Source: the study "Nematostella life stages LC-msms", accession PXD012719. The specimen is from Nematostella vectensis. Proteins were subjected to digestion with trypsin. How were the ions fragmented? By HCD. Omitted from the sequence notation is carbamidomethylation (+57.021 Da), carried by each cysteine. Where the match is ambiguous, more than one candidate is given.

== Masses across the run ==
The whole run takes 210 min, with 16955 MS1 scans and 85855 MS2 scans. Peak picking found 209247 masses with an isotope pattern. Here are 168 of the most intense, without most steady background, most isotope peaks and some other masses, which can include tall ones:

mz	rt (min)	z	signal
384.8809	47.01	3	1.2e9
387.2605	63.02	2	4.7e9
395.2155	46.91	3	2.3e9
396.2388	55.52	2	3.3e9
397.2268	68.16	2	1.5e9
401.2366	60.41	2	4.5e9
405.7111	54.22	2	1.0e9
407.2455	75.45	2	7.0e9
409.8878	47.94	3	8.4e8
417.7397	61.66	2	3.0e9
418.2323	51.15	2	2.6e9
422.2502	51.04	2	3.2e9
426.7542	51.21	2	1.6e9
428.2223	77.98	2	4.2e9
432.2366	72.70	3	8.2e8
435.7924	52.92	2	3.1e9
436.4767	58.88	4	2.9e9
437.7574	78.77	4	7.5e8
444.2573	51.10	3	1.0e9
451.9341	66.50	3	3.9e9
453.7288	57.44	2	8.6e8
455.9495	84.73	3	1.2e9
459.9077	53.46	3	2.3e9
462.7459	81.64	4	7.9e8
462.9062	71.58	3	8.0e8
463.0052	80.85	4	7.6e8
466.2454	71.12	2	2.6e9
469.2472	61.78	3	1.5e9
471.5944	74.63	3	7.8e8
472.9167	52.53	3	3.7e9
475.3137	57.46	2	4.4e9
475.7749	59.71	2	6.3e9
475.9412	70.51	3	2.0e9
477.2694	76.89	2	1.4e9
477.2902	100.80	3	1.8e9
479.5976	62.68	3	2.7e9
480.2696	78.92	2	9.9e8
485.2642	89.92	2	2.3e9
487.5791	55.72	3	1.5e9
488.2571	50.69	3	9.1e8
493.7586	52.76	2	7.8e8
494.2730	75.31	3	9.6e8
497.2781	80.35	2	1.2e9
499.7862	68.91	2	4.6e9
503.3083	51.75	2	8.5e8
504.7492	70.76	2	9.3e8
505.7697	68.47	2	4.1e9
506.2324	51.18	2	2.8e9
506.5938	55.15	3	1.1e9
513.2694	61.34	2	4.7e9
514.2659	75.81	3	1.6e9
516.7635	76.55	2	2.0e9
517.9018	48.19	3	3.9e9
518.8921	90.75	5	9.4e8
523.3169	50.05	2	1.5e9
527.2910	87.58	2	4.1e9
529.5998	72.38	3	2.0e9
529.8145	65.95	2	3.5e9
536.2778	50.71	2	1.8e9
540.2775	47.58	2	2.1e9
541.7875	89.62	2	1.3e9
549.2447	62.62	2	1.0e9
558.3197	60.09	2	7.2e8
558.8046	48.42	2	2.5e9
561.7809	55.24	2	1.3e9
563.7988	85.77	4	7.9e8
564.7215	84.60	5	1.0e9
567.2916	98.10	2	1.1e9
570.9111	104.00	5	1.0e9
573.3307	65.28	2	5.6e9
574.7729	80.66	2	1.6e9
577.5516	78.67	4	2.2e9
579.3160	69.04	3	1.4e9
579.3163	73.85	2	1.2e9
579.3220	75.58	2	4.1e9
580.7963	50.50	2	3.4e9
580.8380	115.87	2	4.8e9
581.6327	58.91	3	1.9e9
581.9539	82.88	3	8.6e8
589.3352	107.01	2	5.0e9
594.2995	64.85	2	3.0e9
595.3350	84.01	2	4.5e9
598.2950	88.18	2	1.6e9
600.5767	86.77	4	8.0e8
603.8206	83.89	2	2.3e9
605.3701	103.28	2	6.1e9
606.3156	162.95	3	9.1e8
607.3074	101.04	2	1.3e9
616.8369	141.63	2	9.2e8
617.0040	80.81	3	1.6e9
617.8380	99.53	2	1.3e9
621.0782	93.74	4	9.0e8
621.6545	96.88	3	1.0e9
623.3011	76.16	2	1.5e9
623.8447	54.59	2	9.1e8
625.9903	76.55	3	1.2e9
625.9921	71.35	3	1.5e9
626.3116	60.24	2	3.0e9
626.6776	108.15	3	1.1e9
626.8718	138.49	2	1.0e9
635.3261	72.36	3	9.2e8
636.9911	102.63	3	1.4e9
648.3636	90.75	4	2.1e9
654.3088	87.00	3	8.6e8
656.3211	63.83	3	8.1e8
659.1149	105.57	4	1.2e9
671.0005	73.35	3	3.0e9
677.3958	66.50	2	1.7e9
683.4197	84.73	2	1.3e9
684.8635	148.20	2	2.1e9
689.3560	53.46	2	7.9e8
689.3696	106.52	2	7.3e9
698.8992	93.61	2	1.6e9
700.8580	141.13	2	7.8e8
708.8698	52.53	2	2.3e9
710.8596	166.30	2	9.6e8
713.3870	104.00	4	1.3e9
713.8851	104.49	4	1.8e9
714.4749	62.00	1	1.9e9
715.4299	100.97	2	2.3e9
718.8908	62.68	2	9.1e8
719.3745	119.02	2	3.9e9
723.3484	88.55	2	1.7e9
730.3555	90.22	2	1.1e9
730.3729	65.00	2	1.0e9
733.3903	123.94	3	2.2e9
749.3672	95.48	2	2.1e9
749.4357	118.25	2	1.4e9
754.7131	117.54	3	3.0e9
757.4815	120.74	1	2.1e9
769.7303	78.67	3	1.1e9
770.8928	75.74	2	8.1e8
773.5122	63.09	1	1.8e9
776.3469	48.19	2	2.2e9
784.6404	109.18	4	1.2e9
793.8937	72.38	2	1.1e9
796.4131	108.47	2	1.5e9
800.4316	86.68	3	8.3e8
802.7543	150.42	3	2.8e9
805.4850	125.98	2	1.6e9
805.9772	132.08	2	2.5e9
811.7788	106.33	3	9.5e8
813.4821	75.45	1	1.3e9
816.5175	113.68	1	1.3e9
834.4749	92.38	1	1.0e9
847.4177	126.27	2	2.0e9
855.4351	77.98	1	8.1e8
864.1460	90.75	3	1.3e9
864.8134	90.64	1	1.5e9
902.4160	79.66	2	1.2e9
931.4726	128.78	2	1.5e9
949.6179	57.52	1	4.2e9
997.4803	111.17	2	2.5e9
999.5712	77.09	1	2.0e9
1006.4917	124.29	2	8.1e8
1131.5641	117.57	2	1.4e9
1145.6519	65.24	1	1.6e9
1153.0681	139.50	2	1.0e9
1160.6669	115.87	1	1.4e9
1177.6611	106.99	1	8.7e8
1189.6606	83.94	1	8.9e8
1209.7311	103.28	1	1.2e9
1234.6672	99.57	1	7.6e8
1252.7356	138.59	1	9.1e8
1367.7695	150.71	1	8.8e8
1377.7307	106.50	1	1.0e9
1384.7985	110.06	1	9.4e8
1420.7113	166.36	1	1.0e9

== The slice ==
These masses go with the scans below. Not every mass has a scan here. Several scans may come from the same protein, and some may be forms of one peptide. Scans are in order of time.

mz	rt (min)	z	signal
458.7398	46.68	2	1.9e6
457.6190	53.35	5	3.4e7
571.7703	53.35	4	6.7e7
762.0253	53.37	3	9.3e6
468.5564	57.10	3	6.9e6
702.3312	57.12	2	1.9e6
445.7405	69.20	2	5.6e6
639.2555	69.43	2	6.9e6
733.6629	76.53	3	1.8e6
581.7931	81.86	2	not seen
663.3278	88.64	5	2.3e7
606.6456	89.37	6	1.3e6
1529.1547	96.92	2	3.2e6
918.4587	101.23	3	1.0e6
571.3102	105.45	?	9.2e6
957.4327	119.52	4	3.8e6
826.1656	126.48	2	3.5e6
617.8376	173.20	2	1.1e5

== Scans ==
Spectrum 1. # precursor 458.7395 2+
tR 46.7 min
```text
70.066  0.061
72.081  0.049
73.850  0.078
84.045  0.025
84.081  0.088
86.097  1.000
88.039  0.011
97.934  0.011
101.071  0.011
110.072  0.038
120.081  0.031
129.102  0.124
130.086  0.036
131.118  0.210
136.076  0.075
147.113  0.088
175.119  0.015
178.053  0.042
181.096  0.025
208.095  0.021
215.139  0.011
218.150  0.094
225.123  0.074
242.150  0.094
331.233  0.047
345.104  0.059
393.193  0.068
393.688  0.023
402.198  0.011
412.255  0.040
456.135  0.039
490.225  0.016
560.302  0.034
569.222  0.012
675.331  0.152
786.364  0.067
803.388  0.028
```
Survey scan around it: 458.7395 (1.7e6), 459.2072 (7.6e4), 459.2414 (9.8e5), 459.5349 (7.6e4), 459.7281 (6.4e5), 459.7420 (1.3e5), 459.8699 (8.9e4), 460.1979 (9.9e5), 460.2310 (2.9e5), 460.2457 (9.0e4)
Suggested sequence: LQDNDIAK [99%]
From: Eukaryotic translation initiation factor 5A (NEMVEDRAFT_v1g176002, A7T0N1)
Peak labels: 86.10 [immonium L/I], 675.33 [y6+], 129.10 [y1-H2O+], 218.15 [y2+], 242.15 [b2+], 147.11 [y1+], 84.08 [immonium K-NH3], 225.12 [b2-NH3+], 393.19 [y7-H2O++], 786.36 [y7-NH3+], 345.10 [internal DND], 331.23 [y3+], 130.09 [y1-NH3+], 560.30 [y5+], 803.39 [y7+], 84.05 [immonium Q-NH3], 393.69 [y7-NH3++], 569.22 [b5-NH3+], 101.07 [immonium Q], 88.04 [immonium D], 402.20 [y7++]

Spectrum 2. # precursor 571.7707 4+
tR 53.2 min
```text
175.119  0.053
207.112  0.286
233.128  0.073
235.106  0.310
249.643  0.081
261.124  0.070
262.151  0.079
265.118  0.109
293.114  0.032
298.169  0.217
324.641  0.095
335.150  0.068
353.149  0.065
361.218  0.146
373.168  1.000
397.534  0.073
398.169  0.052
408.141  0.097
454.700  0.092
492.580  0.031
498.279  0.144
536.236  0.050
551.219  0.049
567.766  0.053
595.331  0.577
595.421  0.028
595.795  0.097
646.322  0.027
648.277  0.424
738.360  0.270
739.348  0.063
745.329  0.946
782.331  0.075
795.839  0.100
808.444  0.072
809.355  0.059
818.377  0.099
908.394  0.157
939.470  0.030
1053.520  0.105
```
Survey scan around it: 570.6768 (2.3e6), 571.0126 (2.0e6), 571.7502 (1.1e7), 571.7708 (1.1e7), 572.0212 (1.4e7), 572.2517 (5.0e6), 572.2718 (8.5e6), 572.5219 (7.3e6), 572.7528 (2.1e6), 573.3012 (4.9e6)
Suggested sequence: KYEDICPSTHNMNVPHVSR [99%]
From: Eukaryotic translation initiation factor 5A (NEMVEDRAFT_v1g176002, A7T0N1)
Peak labels: 595.33 [y5+], 738.36 [y13++], 298.17 [y5++], 361.22 [y3+], 498.28 [y4+], 1053.52 [y9+], 795.84 [b13++], 818.38 [y14++], 408.14 [internal YED], 595.80 [y10++], 249.64 [y4++], 262.15 [y2+], 397.53 [y10+++], 808.44 [y7+], 809.36 [b6+], 175.12 [y1+], 536.24 [b4+], 492.58 [y13+++], 646.32 [y11++]

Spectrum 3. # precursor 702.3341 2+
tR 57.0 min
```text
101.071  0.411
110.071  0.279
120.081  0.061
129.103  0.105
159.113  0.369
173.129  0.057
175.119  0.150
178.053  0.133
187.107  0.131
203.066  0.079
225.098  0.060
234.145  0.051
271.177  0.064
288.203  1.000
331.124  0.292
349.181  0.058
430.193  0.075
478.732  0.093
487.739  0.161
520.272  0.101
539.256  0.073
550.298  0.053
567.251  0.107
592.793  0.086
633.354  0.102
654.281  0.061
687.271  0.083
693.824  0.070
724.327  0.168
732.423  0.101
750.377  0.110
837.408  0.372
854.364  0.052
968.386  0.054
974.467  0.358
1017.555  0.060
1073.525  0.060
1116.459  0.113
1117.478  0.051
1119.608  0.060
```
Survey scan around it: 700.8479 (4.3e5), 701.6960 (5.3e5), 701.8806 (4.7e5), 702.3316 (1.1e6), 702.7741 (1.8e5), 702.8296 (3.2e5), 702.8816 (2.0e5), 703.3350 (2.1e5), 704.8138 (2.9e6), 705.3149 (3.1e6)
Suggested sequence: SDQVHSAEFDLR [99%]
From: Pyruvate dehydrogenase E1 component subunit alpha (NEMVEDRAFT_v1g233533, A7SRY1)
Peak labels: 288.20 [y2+], 101.07 [immonium Q], 837.41 [y7+], 974.47 [y8+], 331.12 [b3+], 110.07 [immonium H], 487.74 [y8++], 175.12 [y1+], 1116.46 [b10+], 750.38 [y6+], 567.25 [b5+], 478.73 [y8-H2O++], 592.79 [y10-NH3++], 203.07 [b2+], 430.19 [b4+], 539.26 [a5+], 271.18 [y2-NH3+], 120.08 [immonium F], 654.28 [b6+], 1073.53 [y9+], 225.10 [internal HS], 550.30 [y4+], 854.36 [b8+]

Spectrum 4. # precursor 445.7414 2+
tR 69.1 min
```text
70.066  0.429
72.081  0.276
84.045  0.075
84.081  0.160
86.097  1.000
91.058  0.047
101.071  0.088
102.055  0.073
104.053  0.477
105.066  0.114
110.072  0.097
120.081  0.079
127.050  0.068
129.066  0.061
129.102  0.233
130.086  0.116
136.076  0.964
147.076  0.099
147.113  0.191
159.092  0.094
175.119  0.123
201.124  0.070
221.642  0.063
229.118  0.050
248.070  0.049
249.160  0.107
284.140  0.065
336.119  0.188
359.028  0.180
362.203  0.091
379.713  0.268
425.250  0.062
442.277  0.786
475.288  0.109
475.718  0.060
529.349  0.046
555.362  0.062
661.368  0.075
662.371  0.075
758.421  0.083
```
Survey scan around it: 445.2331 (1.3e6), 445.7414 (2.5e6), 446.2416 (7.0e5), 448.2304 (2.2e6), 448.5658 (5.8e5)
Suggested sequence: GDYIPGIR [90%]
From: Pyruvate dehydrogenase E1 component subunit alpha (NEMVEDRAFT_v1g233533, A7SRY1)
Peak labels: 86.10 [immonium L/I], 136.08 [immonium Y], 442.28 [y4+], 70.07 [immonium P], 336.12 [b3+], 175.12 [y1+], 221.64 [y4++], 425.25 [y4-NH3+], 555.36 [y5+]

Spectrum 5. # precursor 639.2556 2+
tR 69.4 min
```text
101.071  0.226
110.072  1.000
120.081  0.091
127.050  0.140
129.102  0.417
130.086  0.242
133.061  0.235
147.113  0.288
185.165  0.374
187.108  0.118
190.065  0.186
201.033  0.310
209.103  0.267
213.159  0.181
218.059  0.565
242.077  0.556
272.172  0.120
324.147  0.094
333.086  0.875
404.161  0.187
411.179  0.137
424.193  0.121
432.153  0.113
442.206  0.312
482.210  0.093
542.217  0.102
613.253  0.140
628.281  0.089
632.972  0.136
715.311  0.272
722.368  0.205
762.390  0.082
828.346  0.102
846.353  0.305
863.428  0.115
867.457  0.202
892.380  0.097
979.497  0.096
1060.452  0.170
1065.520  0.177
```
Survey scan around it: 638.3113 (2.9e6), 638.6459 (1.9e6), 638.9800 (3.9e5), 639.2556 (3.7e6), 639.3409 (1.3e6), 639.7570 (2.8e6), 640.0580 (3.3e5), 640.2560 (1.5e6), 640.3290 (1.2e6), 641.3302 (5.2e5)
Suggested sequence: GCDVMSWHATN [99%]
From: Pyruvate dehydrogenase E1 component subunit alpha (NEMVEDRAFT_v1g233533, A7SRY1)
Peak labels: 110.07 [immonium H], 333.09 [b3+], 218.06 [b2+], 442.21 [y4+], 846.35 [y7+], 715.31 [y6+], 209.10 [internal HA], 133.06 [y1+], 404.16 [a4+], 190.07 [a2+], 1060.45 [y9+], 411.18 [internal SWH], 424.19 [y4-H2O+], 432.15 [b4+], 828.35 [y7-H2O+], 542.22 [internal MSWH], 324.15 [internal WH], 482.21 [internal SWHA], 628.28 [y5+]

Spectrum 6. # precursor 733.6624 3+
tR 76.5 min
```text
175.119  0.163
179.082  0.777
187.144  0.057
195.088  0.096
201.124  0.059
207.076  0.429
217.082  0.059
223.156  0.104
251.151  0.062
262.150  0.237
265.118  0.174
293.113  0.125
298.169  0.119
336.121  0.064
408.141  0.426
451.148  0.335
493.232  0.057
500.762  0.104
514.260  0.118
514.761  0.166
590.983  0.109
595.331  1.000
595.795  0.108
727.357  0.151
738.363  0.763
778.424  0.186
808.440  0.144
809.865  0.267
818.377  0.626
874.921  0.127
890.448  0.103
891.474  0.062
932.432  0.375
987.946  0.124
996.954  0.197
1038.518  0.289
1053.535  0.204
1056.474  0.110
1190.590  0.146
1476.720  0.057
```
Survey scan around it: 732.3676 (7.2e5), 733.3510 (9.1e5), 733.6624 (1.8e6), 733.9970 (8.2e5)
Against scan 2, this peptide measures about 85.09 Da lighter. The peaks in common include that scan's y2+, y5+, y5++, y7+, y9+, y10++, y13++ and y14++. Moved by the same mass: that scan's b4+ to 451.15 (b3+ here).
Suggested sequence: (carb)-YEDICPSTHNMNVPHVSR [85%]; another sequence or form [15%]
From: Eukaryotic translation initiation factor 5A (NEMVEDRAFT_v1g176002, A7T0N1)
Peak labels: 595.33 [y5+], 179.08 [a1+], 738.36 [y13++], 818.38 [y14++], 207.08 [b1+], 932.43 [y16++], 451.15 [b3+], 809.87 [y14-NH3++], 262.15 [y2+], 1053.54 [y9+], 996.95 [y17++], 175.12 [y1+], 1190.59 [y10+], 808.44 [y7+], 874.92 [y15++], 987.95 [y17-H2O++], 298.17 [y5++], 595.80 [y10++], 336.12 [b2+]

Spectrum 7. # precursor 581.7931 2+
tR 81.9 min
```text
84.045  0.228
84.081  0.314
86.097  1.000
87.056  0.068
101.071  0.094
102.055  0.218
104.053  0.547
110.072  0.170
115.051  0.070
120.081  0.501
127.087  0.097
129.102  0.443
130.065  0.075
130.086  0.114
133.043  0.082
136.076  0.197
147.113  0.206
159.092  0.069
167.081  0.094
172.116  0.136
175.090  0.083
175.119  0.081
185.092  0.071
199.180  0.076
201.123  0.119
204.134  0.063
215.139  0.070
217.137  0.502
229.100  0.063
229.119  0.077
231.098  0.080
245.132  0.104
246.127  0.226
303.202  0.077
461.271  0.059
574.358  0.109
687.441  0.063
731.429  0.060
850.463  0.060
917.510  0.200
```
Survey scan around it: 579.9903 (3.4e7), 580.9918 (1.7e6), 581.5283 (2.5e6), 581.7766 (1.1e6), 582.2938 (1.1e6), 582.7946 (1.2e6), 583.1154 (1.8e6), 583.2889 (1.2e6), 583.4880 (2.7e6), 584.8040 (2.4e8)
Suggested sequence: (carb)-AMGEETVVGVK [75%]; another sequence or form [25%]
From: Eukaryotic translation initiation factor 5A (NEMVEDRAFT_v1g176002, A7T0N1), if the peptide is right
Peak labels: 104.05 [immonium M], 129.10 [y1-H2O+], 84.08 [immonium K-NH3], 84.05 [immonium E-H2O], 102.06 [immonium E], 147.11 [y1+], 130.09 [y1-NH3+], 303.20 [y3+], 115.05 [b1+], 87.06 [a1+], 731.43 [y7+]

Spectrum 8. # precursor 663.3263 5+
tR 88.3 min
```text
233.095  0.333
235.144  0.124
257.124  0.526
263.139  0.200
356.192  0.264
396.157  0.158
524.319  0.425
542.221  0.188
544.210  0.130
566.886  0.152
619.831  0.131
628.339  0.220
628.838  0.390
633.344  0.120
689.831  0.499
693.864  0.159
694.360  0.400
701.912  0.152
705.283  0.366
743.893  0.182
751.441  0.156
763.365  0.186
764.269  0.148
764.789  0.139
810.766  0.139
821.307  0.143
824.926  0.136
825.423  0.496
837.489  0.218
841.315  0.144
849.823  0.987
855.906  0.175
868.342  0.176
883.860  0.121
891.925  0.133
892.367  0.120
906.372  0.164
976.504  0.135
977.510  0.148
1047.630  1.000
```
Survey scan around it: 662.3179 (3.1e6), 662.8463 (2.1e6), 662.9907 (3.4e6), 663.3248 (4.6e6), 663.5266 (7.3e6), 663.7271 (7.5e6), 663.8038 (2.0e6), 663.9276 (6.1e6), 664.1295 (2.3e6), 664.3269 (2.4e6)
Suggested sequence: GGSMHMYGHEYYGGNGIVGAQVPLGAGIALAHK [60%]; another sequence or form [40%]
From: Pyruvate dehydrogenase E1 component subunit alpha (NEMVEDRAFT_v1g233533, A7SRY1), if the peptide is right
Peak labels: 1047.63 [y11+], 849.82 [b16++], 257.12 [internal GAQ], 524.32 [y11++], 356.19 [internal VGAQ], 837.49 [y9+], 906.37 [b17++], 751.44 [y16++], 566.89 [b16+++], 701.91 [y15++], 841.32 [b16-NH3++], 821.31 [b8+], 544.21 [b10++]

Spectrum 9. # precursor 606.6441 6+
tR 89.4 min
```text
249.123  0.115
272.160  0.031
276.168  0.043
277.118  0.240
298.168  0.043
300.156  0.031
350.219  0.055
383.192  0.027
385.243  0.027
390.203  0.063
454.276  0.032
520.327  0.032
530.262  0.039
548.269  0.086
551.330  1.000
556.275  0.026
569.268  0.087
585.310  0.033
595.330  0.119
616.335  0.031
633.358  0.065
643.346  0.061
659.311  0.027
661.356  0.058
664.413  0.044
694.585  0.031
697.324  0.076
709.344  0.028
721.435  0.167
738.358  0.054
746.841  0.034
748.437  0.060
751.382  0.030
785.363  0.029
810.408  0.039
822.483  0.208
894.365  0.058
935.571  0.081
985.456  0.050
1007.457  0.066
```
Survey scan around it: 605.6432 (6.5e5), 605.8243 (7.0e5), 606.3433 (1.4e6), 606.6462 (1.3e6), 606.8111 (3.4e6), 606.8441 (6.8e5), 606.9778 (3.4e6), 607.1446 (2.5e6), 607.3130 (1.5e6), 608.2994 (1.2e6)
Compared with scan 2, this peptide measures about 1350.77 Da heavier. Recurring here: that scan's y5+, y5++ and y13++.
Suggested sequence: VHLVALDIFTNKKYEDICPSTHNMNVPHVSR [60%]; another sequence or form [40%]
From: Eukaryotic translation initiation factor 5A (NEMVEDRAFT_v1g176002, A7T0N1), if the peptide is right
Peak labels: 595.33 [y5+], 748.44 [b7+], 350.22 [b3+], 738.36 [y13++], 298.17 [y5++], 520.33 [b5+]

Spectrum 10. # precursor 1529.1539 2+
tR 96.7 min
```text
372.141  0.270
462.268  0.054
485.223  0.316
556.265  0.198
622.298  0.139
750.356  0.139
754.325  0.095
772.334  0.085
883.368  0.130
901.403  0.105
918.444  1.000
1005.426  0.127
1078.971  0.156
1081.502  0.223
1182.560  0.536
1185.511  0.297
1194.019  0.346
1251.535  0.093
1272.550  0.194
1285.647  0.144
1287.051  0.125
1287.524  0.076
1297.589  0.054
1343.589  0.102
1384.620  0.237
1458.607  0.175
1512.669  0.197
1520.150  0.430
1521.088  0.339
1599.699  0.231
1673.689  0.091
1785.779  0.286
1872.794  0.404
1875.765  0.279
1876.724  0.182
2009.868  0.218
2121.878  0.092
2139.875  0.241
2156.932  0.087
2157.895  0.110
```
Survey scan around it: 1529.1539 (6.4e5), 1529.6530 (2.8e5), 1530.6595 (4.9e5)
Suggested sequence: (ac)-AEELADTEFHSGESGASDTYPAQCSSLR [99%]
From: Eukaryotic translation initiation factor 5A (NEMVEDRAFT_v1g176002, A7T0N1)
Peak labels: 918.44 [y8+], 1182.56 [y10+], 1520.15 [parent-H2O++], 1872.79 [y18+], 1194.02 [y22++], 485.22 [b4+], 1185.51 [b10+], 1785.78 [y17+], 1875.77 [b18+], 372.14 [b3+], 2139.88 [b20+], 1384.62 [y12+], 1599.70 [y15+], 1081.50 [y9+], 2009.87 [y19+], 556.27 [b5+], 1512.67 [y14+], 1272.55 [b11+], 1458.61 [b13+], 1078.97 [y20++], 622.30 [y5+], 750.36 [y6+], 883.37 [b8-H2O+], 1005.43 [y19++], 1287.05 [y24++], 1343.59 [y25++], 754.33 [b7-H2O+], 1251.54 [y23++], 2121.88 [b20-H2O+], 1673.69 [b16+], 2156.93 [y20+], 772.33 [b7+], 1297.59 [y11+], 462.27 [y4+]

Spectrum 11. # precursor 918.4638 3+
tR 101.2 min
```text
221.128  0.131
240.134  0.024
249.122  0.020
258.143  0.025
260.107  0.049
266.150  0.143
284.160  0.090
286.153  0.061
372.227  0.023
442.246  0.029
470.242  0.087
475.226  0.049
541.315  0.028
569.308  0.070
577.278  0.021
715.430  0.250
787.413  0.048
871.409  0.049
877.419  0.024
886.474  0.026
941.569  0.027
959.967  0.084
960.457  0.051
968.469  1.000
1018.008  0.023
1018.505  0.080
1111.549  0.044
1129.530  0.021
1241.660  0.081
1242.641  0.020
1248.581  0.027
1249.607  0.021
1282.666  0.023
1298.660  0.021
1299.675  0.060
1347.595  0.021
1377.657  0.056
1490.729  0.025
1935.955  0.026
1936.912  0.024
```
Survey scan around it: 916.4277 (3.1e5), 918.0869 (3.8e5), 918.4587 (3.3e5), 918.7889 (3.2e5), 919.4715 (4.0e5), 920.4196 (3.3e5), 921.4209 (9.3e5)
Suggested sequence: TFPSVWVPPGGHLESGETLNQACLR with an M+1 precursor [85%]; another sequence or form [15%]
From: m7GpppN-mRNA hydrolase NUDT17 (NEMVEDRAFT_v1g129748, A7SSD4)
Peak labels: 968.47 [y18++], 266.15 [internal PSV-H2O], 221.13 [a2+], 284.16 [internal PSV], 470.24 [internal PSVW], 959.97 [y18-NH3++], 1018.51 [y19++ M+1], 569.31 [internal PSVWV], 286.15 [internal VW], 1377.66 [y12+], 871.41 [y16++], 1248.58 [y11+], 1935.96 [y18+], 1490.73 [y13+], 1018.01 [y19++], 249.12 [b2+]

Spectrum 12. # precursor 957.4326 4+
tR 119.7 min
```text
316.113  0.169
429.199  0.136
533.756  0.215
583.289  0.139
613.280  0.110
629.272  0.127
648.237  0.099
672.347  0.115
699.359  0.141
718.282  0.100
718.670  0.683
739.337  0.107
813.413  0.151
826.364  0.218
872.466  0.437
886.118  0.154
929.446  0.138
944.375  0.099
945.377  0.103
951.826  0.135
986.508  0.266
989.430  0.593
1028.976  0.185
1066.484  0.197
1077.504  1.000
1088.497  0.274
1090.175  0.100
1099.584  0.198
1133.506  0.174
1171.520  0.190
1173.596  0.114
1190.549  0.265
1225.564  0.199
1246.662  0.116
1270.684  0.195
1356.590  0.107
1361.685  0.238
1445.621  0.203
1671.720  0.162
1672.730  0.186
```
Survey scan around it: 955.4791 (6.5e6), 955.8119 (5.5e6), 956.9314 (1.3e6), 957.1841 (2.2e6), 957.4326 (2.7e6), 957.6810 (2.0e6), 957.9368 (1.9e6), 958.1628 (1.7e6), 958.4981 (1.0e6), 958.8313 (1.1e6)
Suggested sequence: AEIDEAVECAKNDPEPPLDDLFMHVYSGGTYADR with an M+2 precursor [90%]
From: Pyruvate dehydrogenase E1 component subunit alpha (NEMVEDRAFT_v1g233533, A7SRY1)
Peak labels: 1077.50 [y19++], 718.67 [y19+++], 989.43 [y9+], 1088.50 [y10+], 1190.55 [y21++], 826.36 [y8+], 1445.62 [b13+], 1225.56 [y11+], 1672.73 [b15+ M+1], 1028.98 [y18++], 1133.51 [y20-NH3++], 316.11 [internal DEA], 1671.72 [b15+], 429.20 [b4+], 629.27 [b6+], 613.28 [y11++], 739.34 [y7+], 1356.59 [y12+]

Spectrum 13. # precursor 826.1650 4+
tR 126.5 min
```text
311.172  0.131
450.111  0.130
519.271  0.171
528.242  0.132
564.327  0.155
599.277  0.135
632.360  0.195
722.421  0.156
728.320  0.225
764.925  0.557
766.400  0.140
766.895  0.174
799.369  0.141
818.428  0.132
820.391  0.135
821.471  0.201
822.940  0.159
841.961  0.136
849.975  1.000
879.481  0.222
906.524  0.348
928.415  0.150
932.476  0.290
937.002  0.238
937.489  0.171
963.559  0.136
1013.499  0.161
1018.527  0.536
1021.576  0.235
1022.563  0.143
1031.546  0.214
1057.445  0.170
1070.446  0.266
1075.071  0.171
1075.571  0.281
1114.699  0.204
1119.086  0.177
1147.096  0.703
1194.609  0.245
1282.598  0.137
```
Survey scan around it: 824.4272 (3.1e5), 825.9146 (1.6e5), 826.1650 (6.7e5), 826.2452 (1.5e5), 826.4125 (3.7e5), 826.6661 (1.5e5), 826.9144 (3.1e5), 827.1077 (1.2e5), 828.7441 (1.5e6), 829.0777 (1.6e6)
Suggested sequence: AQQEAAEAEEMATELGLGNNEGSLQSLILKR with an M+1 precursor [90%]
From: J domain-containing protein (NEMVEDRAFT_v1g184512, A7S1H0)
Peak labels: 849.98 [y16++], 764.93 [y14++], 906.52 [y17++], 1021.58 [y19++], 728.32 [b7+], 1114.70 [y10+], 821.47 [y15++], 1057.45 [b10+], 928.42 [b9+], 799.37 [b8+], 599.28 [b6+], 528.24 [b5+]

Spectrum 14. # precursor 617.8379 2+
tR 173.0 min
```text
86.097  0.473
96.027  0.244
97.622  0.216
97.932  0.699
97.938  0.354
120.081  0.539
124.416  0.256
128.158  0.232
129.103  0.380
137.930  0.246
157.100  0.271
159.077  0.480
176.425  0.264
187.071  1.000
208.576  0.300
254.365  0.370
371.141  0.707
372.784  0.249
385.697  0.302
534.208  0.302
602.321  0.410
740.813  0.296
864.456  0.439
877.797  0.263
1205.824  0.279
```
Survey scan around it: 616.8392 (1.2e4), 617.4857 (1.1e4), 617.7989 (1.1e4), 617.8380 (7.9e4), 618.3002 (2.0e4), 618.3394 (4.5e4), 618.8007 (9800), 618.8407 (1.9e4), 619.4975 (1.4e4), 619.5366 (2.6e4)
Suggested sequence: unassigned

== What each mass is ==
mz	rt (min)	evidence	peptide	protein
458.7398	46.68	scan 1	LQDNDIAK	Eukaryotic translation initiation factor 5A (A7T0N1)
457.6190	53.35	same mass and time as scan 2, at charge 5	KYEDICPSTHNMNVPHVSR	Eukaryotic translation initiation factor 5A (A7T0N1)
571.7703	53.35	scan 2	KYEDICPSTHNMNVPHVSR	Eukaryotic translation initiation factor 5A (A7T0N1)
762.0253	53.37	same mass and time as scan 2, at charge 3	KYEDICPSTHNMNVPHVSR	Eukaryotic translation initiation factor 5A (A7T0N1)
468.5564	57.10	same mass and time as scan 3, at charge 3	SDQVHSAEFDLR	Pyruvate dehydrogenase E1 component subunit alpha (A7SRY1)
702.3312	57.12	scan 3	SDQVHSAEFDLR	Pyruvate dehydrogenase E1 component subunit alpha (A7SRY1)
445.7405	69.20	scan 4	GDYIPGIR	Pyruvate dehydrogenase E1 component subunit alpha (A7SRY1)
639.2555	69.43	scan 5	GCDVMSWHATN	Pyruvate dehydrogenase E1 component subunit alpha (A7SRY1)
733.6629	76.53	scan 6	(carb)-YEDICPSTHNMNVPHVSR	Eukaryotic translation initiation factor 5A (A7T0N1)
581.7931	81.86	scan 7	(carb)-AMGEETVVGVK (uncertain)	Eukaryotic translation initiation factor 5A (A7T0N1), if the peptide is right
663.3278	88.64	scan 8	GGSMHMYGHEYYGGNGIVGAQVPLGAGIALAHK (uncertain)	Pyruvate dehydrogenase E1 component subunit alpha (A7SRY1), if the peptide is right
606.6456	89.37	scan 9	VHLVALDIFTNKKYEDICPSTHNMNVPHVSR (uncertain)	Eukaryotic translation initiation factor 5A (A7T0N1), if the peptide is right
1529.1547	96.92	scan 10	(ac)-AEELADTEFHSGESGASDTYPAQCSSLR	Eukaryotic translation initiation factor 5A (A7T0N1)
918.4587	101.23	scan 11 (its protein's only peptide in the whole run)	TFPSVWVPPGGHLESGETLNQACLR with an M+1 precursor	m7GpppN-mRNA hydrolase NUDT17 (A7SSD4) (rests on one peptide)
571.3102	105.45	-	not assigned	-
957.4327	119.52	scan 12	AEIDEAVECAKNDPEPPLDDLFMHVYSGGTYADR with an M+2 precursor	Pyruvate dehydrogenase E1 component subunit alpha (A7SRY1)
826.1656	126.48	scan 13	AQQEAAEAEEMATELGLGNNEGSLQSLILKR with an M+1 precursor	J domain-containing protein (A7S1H0)
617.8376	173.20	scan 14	not assigned	-

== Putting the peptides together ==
- Scans 1, 2, 6 and 10: 4 peptides of Eukaryotic translation initiation factor 5A (NEMVEDRAFT_v1g176002, A7T0N1). These scans cover residues 2-29, 71-89 and 118-125 of its 160 residues. Scans 7 and 9 may belong here too.
- Scans 3, 4, 5 and 12: 4 peptides of Pyruvate dehydrogenase E1 component subunit alpha (NEMVEDRAFT_v1g233533, A7SRY1). These scans cover residues 31-42, 249-256, 347-380 and 384-394 of its 394 residues. Scan 8 may belong here too.